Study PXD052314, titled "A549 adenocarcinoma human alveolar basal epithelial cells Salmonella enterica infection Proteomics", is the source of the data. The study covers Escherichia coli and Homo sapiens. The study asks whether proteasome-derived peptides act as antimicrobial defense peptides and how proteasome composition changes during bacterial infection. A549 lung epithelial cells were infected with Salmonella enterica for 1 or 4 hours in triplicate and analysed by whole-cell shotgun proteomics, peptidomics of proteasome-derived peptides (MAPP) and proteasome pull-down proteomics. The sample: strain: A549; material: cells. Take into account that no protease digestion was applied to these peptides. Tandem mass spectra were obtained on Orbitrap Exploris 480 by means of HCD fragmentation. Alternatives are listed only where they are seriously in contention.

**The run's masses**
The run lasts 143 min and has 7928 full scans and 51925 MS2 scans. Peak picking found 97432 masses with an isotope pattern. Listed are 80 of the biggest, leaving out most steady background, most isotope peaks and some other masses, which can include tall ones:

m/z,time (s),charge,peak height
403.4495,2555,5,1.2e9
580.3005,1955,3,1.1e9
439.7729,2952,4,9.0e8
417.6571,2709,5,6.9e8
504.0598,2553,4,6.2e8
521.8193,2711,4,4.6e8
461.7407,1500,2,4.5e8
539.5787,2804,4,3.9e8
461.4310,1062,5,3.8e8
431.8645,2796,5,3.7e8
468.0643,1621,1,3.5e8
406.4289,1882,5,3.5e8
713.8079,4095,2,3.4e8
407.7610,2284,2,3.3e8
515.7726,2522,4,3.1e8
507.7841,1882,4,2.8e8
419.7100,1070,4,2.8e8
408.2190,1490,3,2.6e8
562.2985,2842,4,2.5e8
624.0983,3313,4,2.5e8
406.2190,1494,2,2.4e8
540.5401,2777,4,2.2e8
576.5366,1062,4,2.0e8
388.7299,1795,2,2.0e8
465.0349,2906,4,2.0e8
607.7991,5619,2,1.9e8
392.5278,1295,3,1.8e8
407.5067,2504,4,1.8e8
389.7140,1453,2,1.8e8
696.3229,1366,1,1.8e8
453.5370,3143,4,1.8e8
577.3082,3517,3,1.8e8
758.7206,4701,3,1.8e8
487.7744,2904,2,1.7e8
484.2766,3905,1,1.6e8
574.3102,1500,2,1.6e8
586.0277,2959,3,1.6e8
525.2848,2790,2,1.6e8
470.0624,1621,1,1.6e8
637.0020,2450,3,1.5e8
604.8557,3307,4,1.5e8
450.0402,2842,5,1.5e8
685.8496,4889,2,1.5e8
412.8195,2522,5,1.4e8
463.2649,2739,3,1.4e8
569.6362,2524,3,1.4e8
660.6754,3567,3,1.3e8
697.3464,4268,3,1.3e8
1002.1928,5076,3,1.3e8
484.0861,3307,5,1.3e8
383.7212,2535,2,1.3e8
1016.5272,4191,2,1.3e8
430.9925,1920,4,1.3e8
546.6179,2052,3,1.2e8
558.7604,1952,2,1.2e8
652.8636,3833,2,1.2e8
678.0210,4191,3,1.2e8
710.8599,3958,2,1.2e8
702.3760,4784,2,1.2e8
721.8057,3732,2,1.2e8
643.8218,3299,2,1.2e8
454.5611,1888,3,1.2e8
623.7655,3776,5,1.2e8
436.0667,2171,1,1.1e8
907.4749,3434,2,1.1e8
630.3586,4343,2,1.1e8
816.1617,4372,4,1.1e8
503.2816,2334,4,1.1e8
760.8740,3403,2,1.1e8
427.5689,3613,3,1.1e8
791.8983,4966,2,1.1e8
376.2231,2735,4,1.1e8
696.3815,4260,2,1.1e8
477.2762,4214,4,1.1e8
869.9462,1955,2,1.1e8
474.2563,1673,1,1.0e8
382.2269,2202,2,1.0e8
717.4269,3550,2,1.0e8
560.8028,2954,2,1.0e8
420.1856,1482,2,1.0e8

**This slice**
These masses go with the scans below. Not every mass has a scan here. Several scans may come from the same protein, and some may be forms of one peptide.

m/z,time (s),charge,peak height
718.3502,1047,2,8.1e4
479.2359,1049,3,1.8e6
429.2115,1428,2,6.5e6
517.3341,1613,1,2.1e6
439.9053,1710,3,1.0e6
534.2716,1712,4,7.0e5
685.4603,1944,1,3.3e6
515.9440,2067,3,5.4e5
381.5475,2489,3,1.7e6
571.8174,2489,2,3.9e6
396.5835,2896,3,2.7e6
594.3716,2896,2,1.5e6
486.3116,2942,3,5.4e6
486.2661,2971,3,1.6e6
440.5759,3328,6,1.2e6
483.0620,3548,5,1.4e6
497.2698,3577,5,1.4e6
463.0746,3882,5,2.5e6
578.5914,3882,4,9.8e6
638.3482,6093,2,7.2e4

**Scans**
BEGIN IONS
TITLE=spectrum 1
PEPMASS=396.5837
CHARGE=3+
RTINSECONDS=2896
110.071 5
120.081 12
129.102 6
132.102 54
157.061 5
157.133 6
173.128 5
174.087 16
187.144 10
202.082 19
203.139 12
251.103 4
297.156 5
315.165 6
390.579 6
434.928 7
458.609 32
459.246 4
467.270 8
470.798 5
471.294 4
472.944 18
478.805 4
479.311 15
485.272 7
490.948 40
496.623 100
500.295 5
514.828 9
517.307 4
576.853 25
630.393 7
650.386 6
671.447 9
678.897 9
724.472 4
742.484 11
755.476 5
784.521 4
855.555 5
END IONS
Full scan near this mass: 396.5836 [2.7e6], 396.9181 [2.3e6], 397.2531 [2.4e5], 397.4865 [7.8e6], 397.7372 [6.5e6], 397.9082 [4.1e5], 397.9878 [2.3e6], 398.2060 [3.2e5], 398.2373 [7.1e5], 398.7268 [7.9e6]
Best match: NSIKKLSTIAL
Chance of being right: 90%
Protein: Serine/threonine-protein phosphatase 2A 65 kDa regulatory subunit A alpha isoform (PPP2R1A, P30153) (or a close relative)
Annotated peaks: 132.102 y1, 174.087 a2, 202.082 b2, 203.139 y2, 297.156 b3-18, 315.165 b3, 390.579 parent-18^3, 855.555 y8-18

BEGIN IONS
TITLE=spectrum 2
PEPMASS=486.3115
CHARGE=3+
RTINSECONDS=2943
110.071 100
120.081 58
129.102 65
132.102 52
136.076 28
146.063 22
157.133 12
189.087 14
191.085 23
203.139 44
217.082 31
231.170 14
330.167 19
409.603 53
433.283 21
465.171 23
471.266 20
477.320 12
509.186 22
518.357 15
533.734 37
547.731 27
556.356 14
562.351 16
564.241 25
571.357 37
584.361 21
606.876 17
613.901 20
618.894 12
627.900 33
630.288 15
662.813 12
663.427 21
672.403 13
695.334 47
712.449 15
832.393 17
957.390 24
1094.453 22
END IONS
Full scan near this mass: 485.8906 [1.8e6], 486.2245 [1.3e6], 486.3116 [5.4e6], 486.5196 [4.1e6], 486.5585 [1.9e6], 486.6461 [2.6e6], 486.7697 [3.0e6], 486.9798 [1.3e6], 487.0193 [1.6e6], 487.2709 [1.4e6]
Compared with scan 1, the neutral mass is about 269.18 Da heavier. Shared peaks include that scan's y1 and y2. Shifted by that mass: scan 1's b2 to 471.266 (b4 here), b3 to 584.361 (b5 here).
Best match: RLNSIKKLSTIAL
Chance of being right: 99%
Protein: Serine/threonine-protein phosphatase 2A 65 kDa regulatory subunit A alpha isoform (PPP2R1A, P30153) (or a close relative)
Annotated peaks: 132.102 y1, 203.139 y2, 471.266 b4, 477.320 b8^2, 556.356 a5, 562.351 b10-18^2, 571.357 b10^2, 584.361 b5, 618.894 b11-18^2, 627.900 b11^2, 663.427 b12^2, 712.449 b6

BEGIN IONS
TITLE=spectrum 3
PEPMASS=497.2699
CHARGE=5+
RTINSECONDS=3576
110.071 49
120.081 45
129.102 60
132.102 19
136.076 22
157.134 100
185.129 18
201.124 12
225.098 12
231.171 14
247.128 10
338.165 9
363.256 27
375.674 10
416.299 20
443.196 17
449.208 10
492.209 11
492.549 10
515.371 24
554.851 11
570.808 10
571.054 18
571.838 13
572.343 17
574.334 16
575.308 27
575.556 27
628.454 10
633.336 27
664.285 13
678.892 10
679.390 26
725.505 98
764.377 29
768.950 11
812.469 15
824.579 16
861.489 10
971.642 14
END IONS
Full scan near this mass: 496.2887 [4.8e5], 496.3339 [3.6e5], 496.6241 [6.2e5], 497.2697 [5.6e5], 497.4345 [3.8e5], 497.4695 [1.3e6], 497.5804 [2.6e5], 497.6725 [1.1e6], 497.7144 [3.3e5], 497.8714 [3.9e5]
Best match: AISHEHSPSDLEAHFVPLVKRL
Chance of being right: 99%
Protein: Serine/threonine-protein phosphatase 2A 65 kDa regulatory subunit A alpha isoform (PPP2R1A, P30153)
Annotated peaks: 110.071 imm H, 120.081 imm F, 132.102 y1, 157.134 a2, 185.129 b2, 201.124 int IS, 225.098 int SH, 338.165 b6^2, 363.256 y6^2, 416.299 y3, 515.371 y4, 554.851 y9^2, 574.334 y15^3, 628.454 y5, 725.505 y6, 768.950 y13^2, 812.469 y14^2, 824.579 y7, 971.642 y8

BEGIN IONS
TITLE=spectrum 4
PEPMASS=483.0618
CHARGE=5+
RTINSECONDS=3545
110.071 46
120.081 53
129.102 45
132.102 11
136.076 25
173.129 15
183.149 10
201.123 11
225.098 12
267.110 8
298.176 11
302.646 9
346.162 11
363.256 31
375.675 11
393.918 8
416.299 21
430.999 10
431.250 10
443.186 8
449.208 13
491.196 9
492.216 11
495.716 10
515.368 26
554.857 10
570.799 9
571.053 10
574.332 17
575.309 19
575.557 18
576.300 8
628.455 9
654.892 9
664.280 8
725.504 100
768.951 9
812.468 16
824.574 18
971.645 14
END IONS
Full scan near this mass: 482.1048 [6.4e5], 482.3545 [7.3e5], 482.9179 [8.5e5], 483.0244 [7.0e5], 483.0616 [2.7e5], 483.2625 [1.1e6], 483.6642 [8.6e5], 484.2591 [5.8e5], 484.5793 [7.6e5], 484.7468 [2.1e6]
Relative to scan 3, this peptide measures about 71.04 Da lighter. Recurring here: that scan's y6, y6^2, y7, y8, y9^2, y13^2, y14^2 and y15^3. Shifted by that mass, divided by the ion's charge: that scan's b6^2 to 302.646 (b5^2 here).
Best match: ISHEHSPSDLEAHFVPLVKRL
Chance of being right: 99%
Protein: Serine/threonine-protein phosphatase 2A 65 kDa regulatory subunit A alpha isoform (PPP2R1A, P30153)
Annotated peaks: 110.071 imm H, 120.081 imm F, 132.102 y1, 173.129 a2, 201.123 b2, 225.098 int SH, 267.110 int HE, 302.646 b5^2, 346.162 b6^2, 363.256 y6^2, 393.918 y10^3, 416.299 y3, 495.716 b9^2, 515.368 y4, 554.857 y9^2, 574.332 y15^3, 628.455 y5, 654.892 y11^2, 725.504 y6, 768.951 y13^2, 812.468 y14^2, 824.574 y7, 971.645 y8

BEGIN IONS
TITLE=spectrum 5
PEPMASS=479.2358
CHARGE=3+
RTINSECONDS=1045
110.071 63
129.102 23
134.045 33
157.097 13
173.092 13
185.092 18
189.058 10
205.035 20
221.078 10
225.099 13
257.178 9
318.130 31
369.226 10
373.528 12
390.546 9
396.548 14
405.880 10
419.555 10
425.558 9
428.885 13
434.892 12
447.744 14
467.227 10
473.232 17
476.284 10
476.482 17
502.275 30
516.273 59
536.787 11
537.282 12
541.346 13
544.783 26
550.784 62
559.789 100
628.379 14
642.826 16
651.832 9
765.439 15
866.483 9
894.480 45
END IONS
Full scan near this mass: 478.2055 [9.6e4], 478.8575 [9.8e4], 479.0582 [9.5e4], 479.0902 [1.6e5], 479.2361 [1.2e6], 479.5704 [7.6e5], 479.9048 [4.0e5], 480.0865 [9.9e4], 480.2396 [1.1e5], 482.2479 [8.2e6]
Best match: SLRAISHEHSPSD
Chance of being right: 99%
Protein: Serine/threonine-protein phosphatase 2A 65 kDa regulatory subunit A alpha isoform (PPP2R1A, P30153)
Annotated peaks: 110.071 imm H, 134.045 y1, 157.097 int SP-28, 185.092 int SP, 221.078 y2, 225.099 int SH, 318.130 y3, 447.744 b8^2, 467.227 int ISHE, 473.232 parent-18^3, 516.273 b9^2, 541.346 b5, 550.784 b10-18^2, 559.789 b10^2, 628.379 b6, 642.826 b12-18^2, 651.832 b12^2, 765.439 b7, 866.483 a8, 894.480 b8

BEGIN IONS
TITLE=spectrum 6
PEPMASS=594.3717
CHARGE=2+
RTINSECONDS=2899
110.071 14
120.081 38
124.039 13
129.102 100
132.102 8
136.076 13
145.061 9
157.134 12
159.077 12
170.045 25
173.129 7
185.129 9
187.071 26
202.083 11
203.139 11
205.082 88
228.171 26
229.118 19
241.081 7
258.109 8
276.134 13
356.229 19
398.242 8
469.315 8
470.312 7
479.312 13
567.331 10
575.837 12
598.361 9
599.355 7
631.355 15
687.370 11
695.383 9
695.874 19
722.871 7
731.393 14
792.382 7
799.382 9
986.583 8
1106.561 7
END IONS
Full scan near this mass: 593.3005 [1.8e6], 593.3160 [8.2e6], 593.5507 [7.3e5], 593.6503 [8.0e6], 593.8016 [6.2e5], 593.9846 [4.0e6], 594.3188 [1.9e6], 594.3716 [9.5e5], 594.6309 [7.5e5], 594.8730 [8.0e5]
Same neutral mass as scan 1, at another charge and at about the same time. Shared peaks include scan 1's b2, y1 and y2.
Best match: NSIKKLSTIAL
Chance of being right: 90%
Protein: Serine/threonine-protein phosphatase 2A 65 kDa regulatory subunit A alpha isoform (PPP2R1A, P30153) (or a close relative)
Annotated peaks: 132.102 y1, 185.129 y2-18, 202.083 b2, 203.139 y2

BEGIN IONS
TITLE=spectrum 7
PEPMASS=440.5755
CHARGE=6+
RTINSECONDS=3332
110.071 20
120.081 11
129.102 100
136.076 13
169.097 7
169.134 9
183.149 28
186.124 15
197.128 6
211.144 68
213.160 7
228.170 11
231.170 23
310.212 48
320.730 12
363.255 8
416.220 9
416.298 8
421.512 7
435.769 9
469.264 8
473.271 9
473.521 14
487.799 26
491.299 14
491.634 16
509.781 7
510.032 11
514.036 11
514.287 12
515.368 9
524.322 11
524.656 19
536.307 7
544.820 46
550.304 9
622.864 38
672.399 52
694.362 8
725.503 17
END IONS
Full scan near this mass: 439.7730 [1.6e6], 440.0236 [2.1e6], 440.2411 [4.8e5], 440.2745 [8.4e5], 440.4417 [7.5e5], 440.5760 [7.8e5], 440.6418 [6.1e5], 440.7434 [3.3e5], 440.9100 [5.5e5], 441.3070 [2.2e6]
Compared with scan 3, this peptide measures about 156.10 Da heavier. The peaks in common include that scan's y3, y4, y6 and y6^2. Moved by the same mass, divided by the ion's charge: scan 3's b6^2 to 416.220 (b7^2 here).
Best match: RAISHEHSPSDLEAHFVPLVKRL
Chance of being right: 60%
Other possibilities: anything else (confidence 40%)
Protein: Serine/threonine-protein phosphatase 2A 65 kDa regulatory subunit A alpha isoform (PPP2R1A, P30153), if the peptide is right
Annotated peaks: 110.071 imm H, 120.081 imm F, 363.255 y6^2, 416.220 b7^2, 416.298 y3, 515.368 y4, 694.362 b6, 725.503 y6

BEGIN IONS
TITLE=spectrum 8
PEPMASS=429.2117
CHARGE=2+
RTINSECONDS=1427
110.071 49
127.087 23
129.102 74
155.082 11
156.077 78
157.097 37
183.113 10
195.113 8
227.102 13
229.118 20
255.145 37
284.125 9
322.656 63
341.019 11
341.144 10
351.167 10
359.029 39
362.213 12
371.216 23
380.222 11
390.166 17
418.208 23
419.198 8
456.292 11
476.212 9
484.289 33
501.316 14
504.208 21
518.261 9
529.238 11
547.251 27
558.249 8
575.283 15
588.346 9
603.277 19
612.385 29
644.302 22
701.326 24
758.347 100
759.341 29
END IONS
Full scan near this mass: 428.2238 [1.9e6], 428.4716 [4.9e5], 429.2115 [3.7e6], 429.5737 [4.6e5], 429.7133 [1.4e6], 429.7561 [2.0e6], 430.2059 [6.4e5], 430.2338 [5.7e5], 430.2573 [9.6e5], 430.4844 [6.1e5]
Best match: VGGPEYVH
Chance of being right: 99%
Protein: Serine/threonine-protein phosphatase 2A 65 kDa regulatory subunit A alpha isoform (PPP2R1A, P30153)
Annotated peaks: 110.071 imm H, 127.087 int GP-28, 129.102 a2, 155.082 int GP, 156.077 y1, 157.097 b2, 227.102 int PE, 255.145 y2, 284.125 int GPE, 322.656 y5^2, 341.144 int GGPE, 351.167 y6^2, 390.166 int PEY, 418.208 y3, 529.238 y4-18, 547.251 y4, 575.283 a6, 603.277 b6, 644.302 y5, 701.326 y6, 758.347 y7

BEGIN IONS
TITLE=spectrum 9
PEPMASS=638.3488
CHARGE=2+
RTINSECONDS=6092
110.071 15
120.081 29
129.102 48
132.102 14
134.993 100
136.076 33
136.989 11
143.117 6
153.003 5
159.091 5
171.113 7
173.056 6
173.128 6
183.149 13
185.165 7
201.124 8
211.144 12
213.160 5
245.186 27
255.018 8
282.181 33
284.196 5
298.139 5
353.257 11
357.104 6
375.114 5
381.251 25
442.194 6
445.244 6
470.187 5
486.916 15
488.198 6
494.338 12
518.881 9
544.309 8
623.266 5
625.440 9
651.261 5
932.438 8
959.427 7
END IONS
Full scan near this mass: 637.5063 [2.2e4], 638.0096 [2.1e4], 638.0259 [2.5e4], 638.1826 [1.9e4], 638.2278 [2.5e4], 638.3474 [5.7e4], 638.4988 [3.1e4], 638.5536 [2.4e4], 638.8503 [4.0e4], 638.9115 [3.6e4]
Best match: GDDSLYPIAVLI
Chance of being right: 90%
Protein: Serine/threonine-protein phosphatase 2A 65 kDa regulatory subunit A alpha isoform (PPP2R1A, P30153) (or a close relative)
Annotated peaks: 132.102 y1, 136.076 imm Y, 173.056 b2, 245.186 y2, 282.181 int PIA, 284.196 int IAV, 357.104 b4-18, 375.114 b4, 381.251 int PIAV, 445.244 int YPIA, 470.187 b5-18, 488.198 b5, 494.338 int PIAVL, 623.266 a6, 651.261 b6, 932.438 b9

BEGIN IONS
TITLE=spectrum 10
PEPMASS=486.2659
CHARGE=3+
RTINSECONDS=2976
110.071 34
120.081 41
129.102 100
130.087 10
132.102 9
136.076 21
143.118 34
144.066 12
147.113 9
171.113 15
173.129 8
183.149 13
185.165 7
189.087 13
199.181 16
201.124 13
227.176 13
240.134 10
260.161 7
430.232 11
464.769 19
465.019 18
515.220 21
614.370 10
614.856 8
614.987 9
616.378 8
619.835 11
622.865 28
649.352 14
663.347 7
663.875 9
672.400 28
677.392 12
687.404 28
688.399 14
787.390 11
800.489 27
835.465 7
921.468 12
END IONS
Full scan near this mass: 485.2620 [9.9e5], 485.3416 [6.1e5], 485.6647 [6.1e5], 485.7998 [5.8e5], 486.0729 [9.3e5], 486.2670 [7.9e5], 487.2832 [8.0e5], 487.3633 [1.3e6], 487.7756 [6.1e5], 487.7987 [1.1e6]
Best match: RNEDVQLRLNSI
Chance of being right: 90%
Protein: Serine/threonine-protein phosphatase 2A 65 kDa regulatory subunit A alpha isoform (PPP2R1A, P30153) (or a close relative)
Annotated peaks: 132.102 y1, 201.124 y2-18, 515.220 b4, 619.835 b10^2, 663.347 b11^2

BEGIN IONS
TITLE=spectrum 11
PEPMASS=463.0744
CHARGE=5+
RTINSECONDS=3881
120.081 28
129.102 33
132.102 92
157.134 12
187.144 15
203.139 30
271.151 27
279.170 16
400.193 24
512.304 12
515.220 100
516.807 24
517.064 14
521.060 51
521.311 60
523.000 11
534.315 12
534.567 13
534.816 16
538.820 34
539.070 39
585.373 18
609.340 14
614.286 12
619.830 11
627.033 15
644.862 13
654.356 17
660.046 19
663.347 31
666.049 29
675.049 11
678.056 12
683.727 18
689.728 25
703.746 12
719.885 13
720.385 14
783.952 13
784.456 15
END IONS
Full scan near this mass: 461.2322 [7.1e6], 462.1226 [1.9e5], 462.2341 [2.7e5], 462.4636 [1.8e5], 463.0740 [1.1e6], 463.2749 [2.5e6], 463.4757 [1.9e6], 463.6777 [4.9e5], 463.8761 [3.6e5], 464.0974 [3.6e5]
Relative to scan 10, the neutral mass is about 854.56 Da heavier. Shared peaks include that scan's b4, b10^2, b11^2 and y1.
Best match: RNEDVQLRLNSIKKLSTIAL
Chance of being right: 99%
Protein: Serine/threonine-protein phosphatase 2A 65 kDa regulatory subunit A alpha isoform (PPP2R1A, P30153) (or a close relative)
Annotated peaks: 132.102 y1, 203.139 y2, 271.151 b2, 400.193 b3, 515.220 b4, 585.373 y11-18^2, 614.286 b5, 619.830 b10^2, 663.347 b11^2, 666.049 b17^3, 703.746 b18^3, 719.885 b12^2, 720.385 b12^2 13C, 783.952 b13^2, 784.456 b13^2 13C

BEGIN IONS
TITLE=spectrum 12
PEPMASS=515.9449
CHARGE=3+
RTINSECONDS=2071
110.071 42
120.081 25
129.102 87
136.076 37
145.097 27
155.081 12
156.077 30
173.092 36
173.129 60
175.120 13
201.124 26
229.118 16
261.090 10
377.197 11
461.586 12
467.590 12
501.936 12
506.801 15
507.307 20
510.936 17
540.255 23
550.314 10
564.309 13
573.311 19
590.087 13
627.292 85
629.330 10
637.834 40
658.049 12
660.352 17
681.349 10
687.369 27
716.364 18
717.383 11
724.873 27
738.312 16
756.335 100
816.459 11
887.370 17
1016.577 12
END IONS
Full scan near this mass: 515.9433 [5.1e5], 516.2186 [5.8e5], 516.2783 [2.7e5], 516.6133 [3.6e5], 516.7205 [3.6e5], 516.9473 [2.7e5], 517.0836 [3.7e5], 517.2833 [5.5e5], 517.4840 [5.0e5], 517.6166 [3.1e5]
Best match: ATVEETVVRDKAVE
Chance of being right: 90%
Protein: Serine/threonine-protein phosphatase 2A 65 kDa regulatory subunit A alpha isoform (PPP2R1A, P30153) (or a close relative)
Annotated peaks: 145.097 a2, 155.081 b2-18, 173.092 b2, 229.118 y2-18, 564.309 y10-18^2, 573.311 y10^2, 637.834 y11^2, 687.369 y12^2, 717.383 y6, 816.459 y7, 1016.577 y9

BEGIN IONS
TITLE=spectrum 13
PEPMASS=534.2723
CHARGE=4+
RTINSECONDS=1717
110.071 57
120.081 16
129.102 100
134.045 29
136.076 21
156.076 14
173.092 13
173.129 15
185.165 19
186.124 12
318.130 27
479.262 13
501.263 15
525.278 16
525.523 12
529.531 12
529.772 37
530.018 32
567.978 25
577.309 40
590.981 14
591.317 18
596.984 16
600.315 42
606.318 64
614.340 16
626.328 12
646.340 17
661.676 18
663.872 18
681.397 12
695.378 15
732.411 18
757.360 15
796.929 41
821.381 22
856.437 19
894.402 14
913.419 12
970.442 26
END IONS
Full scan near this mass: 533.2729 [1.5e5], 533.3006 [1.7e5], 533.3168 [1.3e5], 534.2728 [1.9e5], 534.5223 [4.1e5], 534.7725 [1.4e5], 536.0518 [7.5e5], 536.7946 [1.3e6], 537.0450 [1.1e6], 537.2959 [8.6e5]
Against scan 5, the neutral mass is about 698.37 Da heavier. Shared peaks include that scan's y1 and y3. Moved by the same mass, divided by the ion's charge: that scan's b8^2 to 796.929 (b14^2 here).
Best match: RDKAVESLRAISHEHSPSD
Chance of being right: 90%
Protein: Serine/threonine-protein phosphatase 2A 65 kDa regulatory subunit A alpha isoform (PPP2R1A, P30153)
Annotated peaks: 110.071 imm H, 134.045 y1, 318.130 y3, 529.772 parent-18^4, 530.018 parent-17^4, 577.309 b15^3, 606.318 b16^3, 663.872 b12^2, 732.411 b13^2, 796.929 b14^2

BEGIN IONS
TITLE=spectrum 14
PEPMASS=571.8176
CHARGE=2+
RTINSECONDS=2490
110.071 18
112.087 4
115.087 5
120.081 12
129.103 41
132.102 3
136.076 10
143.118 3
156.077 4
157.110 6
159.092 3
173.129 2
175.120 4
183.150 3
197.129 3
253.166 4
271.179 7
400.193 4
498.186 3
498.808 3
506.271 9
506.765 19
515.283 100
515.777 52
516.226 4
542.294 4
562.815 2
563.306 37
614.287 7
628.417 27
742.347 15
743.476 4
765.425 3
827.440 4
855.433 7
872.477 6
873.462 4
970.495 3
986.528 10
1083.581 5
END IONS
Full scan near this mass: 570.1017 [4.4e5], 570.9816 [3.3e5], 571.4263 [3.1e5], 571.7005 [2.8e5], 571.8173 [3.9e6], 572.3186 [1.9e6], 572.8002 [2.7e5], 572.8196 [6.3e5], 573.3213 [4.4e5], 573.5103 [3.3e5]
Relative to scan 11, the neutral mass is about 1168.71 Da lighter. Shared peaks include scan 11's b3, b5 and y1.
Best match: RNEDVQLRL
Chance of being right: 99%
Protein: Serine/threonine-protein phosphatase 2A 65 kDa regulatory subunit A alpha isoform (PPP2R1A, P30153) (or a close relative)
Annotated peaks: 112.087 imm R-17, 132.102 y1, 271.179 y2-17, 400.193 b3, 506.271 b8^2, 562.815 parent-18^2, 563.306 parent-17^2, 614.287 b5, 628.417 y5, 742.347 b6, 827.440 a7, 855.433 b7, 872.477 y7, 986.528 y8

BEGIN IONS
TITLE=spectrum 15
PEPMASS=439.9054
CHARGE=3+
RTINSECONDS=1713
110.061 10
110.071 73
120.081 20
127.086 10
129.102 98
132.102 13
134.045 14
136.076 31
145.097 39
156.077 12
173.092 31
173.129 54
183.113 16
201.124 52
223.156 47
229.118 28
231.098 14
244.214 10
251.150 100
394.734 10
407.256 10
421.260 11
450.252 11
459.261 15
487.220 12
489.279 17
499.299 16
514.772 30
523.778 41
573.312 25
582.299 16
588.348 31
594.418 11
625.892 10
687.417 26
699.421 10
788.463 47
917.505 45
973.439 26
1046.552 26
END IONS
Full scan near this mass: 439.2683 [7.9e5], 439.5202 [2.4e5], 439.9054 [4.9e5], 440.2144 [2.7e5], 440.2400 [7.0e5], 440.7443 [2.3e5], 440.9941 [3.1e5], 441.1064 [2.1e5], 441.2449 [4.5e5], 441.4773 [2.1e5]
Relative to scan 12, this peptide measures about 228.12 Da lighter. The peaks in common include scan 12's b2. Moved by the same mass, divided by the ion's charge: that scan's y7 to 588.348 (y5 here), y9 to 788.463 (y7 here), y10^2 to 459.261 (y8^2 here), y11^2 to 523.778 (y9^2 here), y12^2 to 573.312 (y10^2 here).
Best match: ATVEETVVRDKA
Chance of being right: 99%
Protein: Serine/threonine-protein phosphatase 2A 65 kDa regulatory subunit A alpha isoform (PPP2R1A, P30153) (or a close relative)
Annotated peaks: 145.097 a2, 173.092 b2, 201.124 y2-17, 394.734 y7^2, 450.252 y8-18^2, 459.261 y8^2, 489.279 y4, 499.299 int VRDK, 514.772 y9-18^2, 523.778 y9^2, 573.312 y10^2, 588.348 y5, 687.417 y6, 788.463 y7, 917.505 y8, 1046.552 y9

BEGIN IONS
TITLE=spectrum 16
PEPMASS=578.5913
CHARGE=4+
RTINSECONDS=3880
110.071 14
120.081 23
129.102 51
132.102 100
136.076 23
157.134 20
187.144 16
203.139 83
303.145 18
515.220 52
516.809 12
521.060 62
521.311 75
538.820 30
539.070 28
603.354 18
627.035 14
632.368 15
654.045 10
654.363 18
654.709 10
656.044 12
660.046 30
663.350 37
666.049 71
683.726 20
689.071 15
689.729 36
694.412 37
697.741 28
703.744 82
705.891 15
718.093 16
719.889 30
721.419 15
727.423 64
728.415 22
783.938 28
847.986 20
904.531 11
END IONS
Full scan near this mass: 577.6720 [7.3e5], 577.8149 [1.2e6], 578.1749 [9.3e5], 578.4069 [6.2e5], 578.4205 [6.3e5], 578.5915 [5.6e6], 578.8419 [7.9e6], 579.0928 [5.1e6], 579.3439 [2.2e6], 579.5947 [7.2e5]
Same neutral mass as scan 11, in a different charge state and at about the same time. Recurring here: that scan's b4, b11^2, b12^2, b13^2, b17^3, b18^3, y1 and y2.
Best match: RNEDVQLRLNSIKKLSTIAL
Chance of being right: 99%
Protein: Serine/threonine-protein phosphatase 2A 65 kDa regulatory subunit A alpha isoform (PPP2R1A, P30153) (or a close relative)
Annotated peaks: 132.102 y1, 203.139 y2, 515.220 b4, 603.354 b15^3, 632.368 b16^3, 663.350 b11^2, 666.049 b17^3, 703.744 b18^3, 719.889 b12^2, 727.423 b19^3, 783.938 b13^2, 847.986 b14^2, 904.531 b15^2

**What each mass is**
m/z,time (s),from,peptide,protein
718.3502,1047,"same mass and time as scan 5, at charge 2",SLRAISHEHSPSD,PPP2R1A
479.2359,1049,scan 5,SLRAISHEHSPSD,PPP2R1A
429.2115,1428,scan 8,VGGPEYVH,PPP2R1A
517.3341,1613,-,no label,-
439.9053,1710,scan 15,ATVEETVVRDKA,PPP2R1A (or a close relative)
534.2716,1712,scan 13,RDKAVESLRAISHEHSPSD,PPP2R1A
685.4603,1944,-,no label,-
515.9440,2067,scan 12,ATVEETVVRDKAVE,PPP2R1A (or a close relative)
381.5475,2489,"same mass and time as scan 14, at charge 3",RNEDVQLRL,PPP2R1A (or a close relative)
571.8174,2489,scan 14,RNEDVQLRL,PPP2R1A (or a close relative)
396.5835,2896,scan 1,NSIKKLSTIAL,PPP2R1A (or a close relative)
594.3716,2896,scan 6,NSIKKLSTIAL,PPP2R1A (or a close relative)
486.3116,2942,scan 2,RLNSIKKLSTIAL,PPP2R1A (or a close relative)
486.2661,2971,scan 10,RNEDVQLRLNSI,PPP2R1A (or a close relative)
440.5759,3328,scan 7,RAISHEHSPSDLEAHFVPLVKRL (uncertain),"PPP2R1A, if the peptide is right"
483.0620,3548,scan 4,ISHEHSPSDLEAHFVPLVKRL,PPP2R1A
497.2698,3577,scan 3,AISHEHSPSDLEAHFVPLVKRL,PPP2R1A
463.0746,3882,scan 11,RNEDVQLRLNSIKKLSTIAL,PPP2R1A (or a close relative)
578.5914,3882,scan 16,RNEDVQLRLNSIKKLSTIAL,PPP2R1A (or a close relative)
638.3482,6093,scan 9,GDDSLYPIAVLI,PPP2R1A (or a close relative)

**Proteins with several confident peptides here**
- Scans 1, 2, 3, 4, 5, 6, 8, 9, 10, 11, 12, 13, 14, 15 and 16: 13 peptides of Serine/threonine-protein phosphatase 2A 65 kDa regulatory subunit A alpha isoform (PPP2R1A, P30153). These scans cover residues 6-17, 21-40, 80-87 and 97-135 of its 589 residues. 8 of the peptides could also come from a close relative. Scan 7 may belong here too.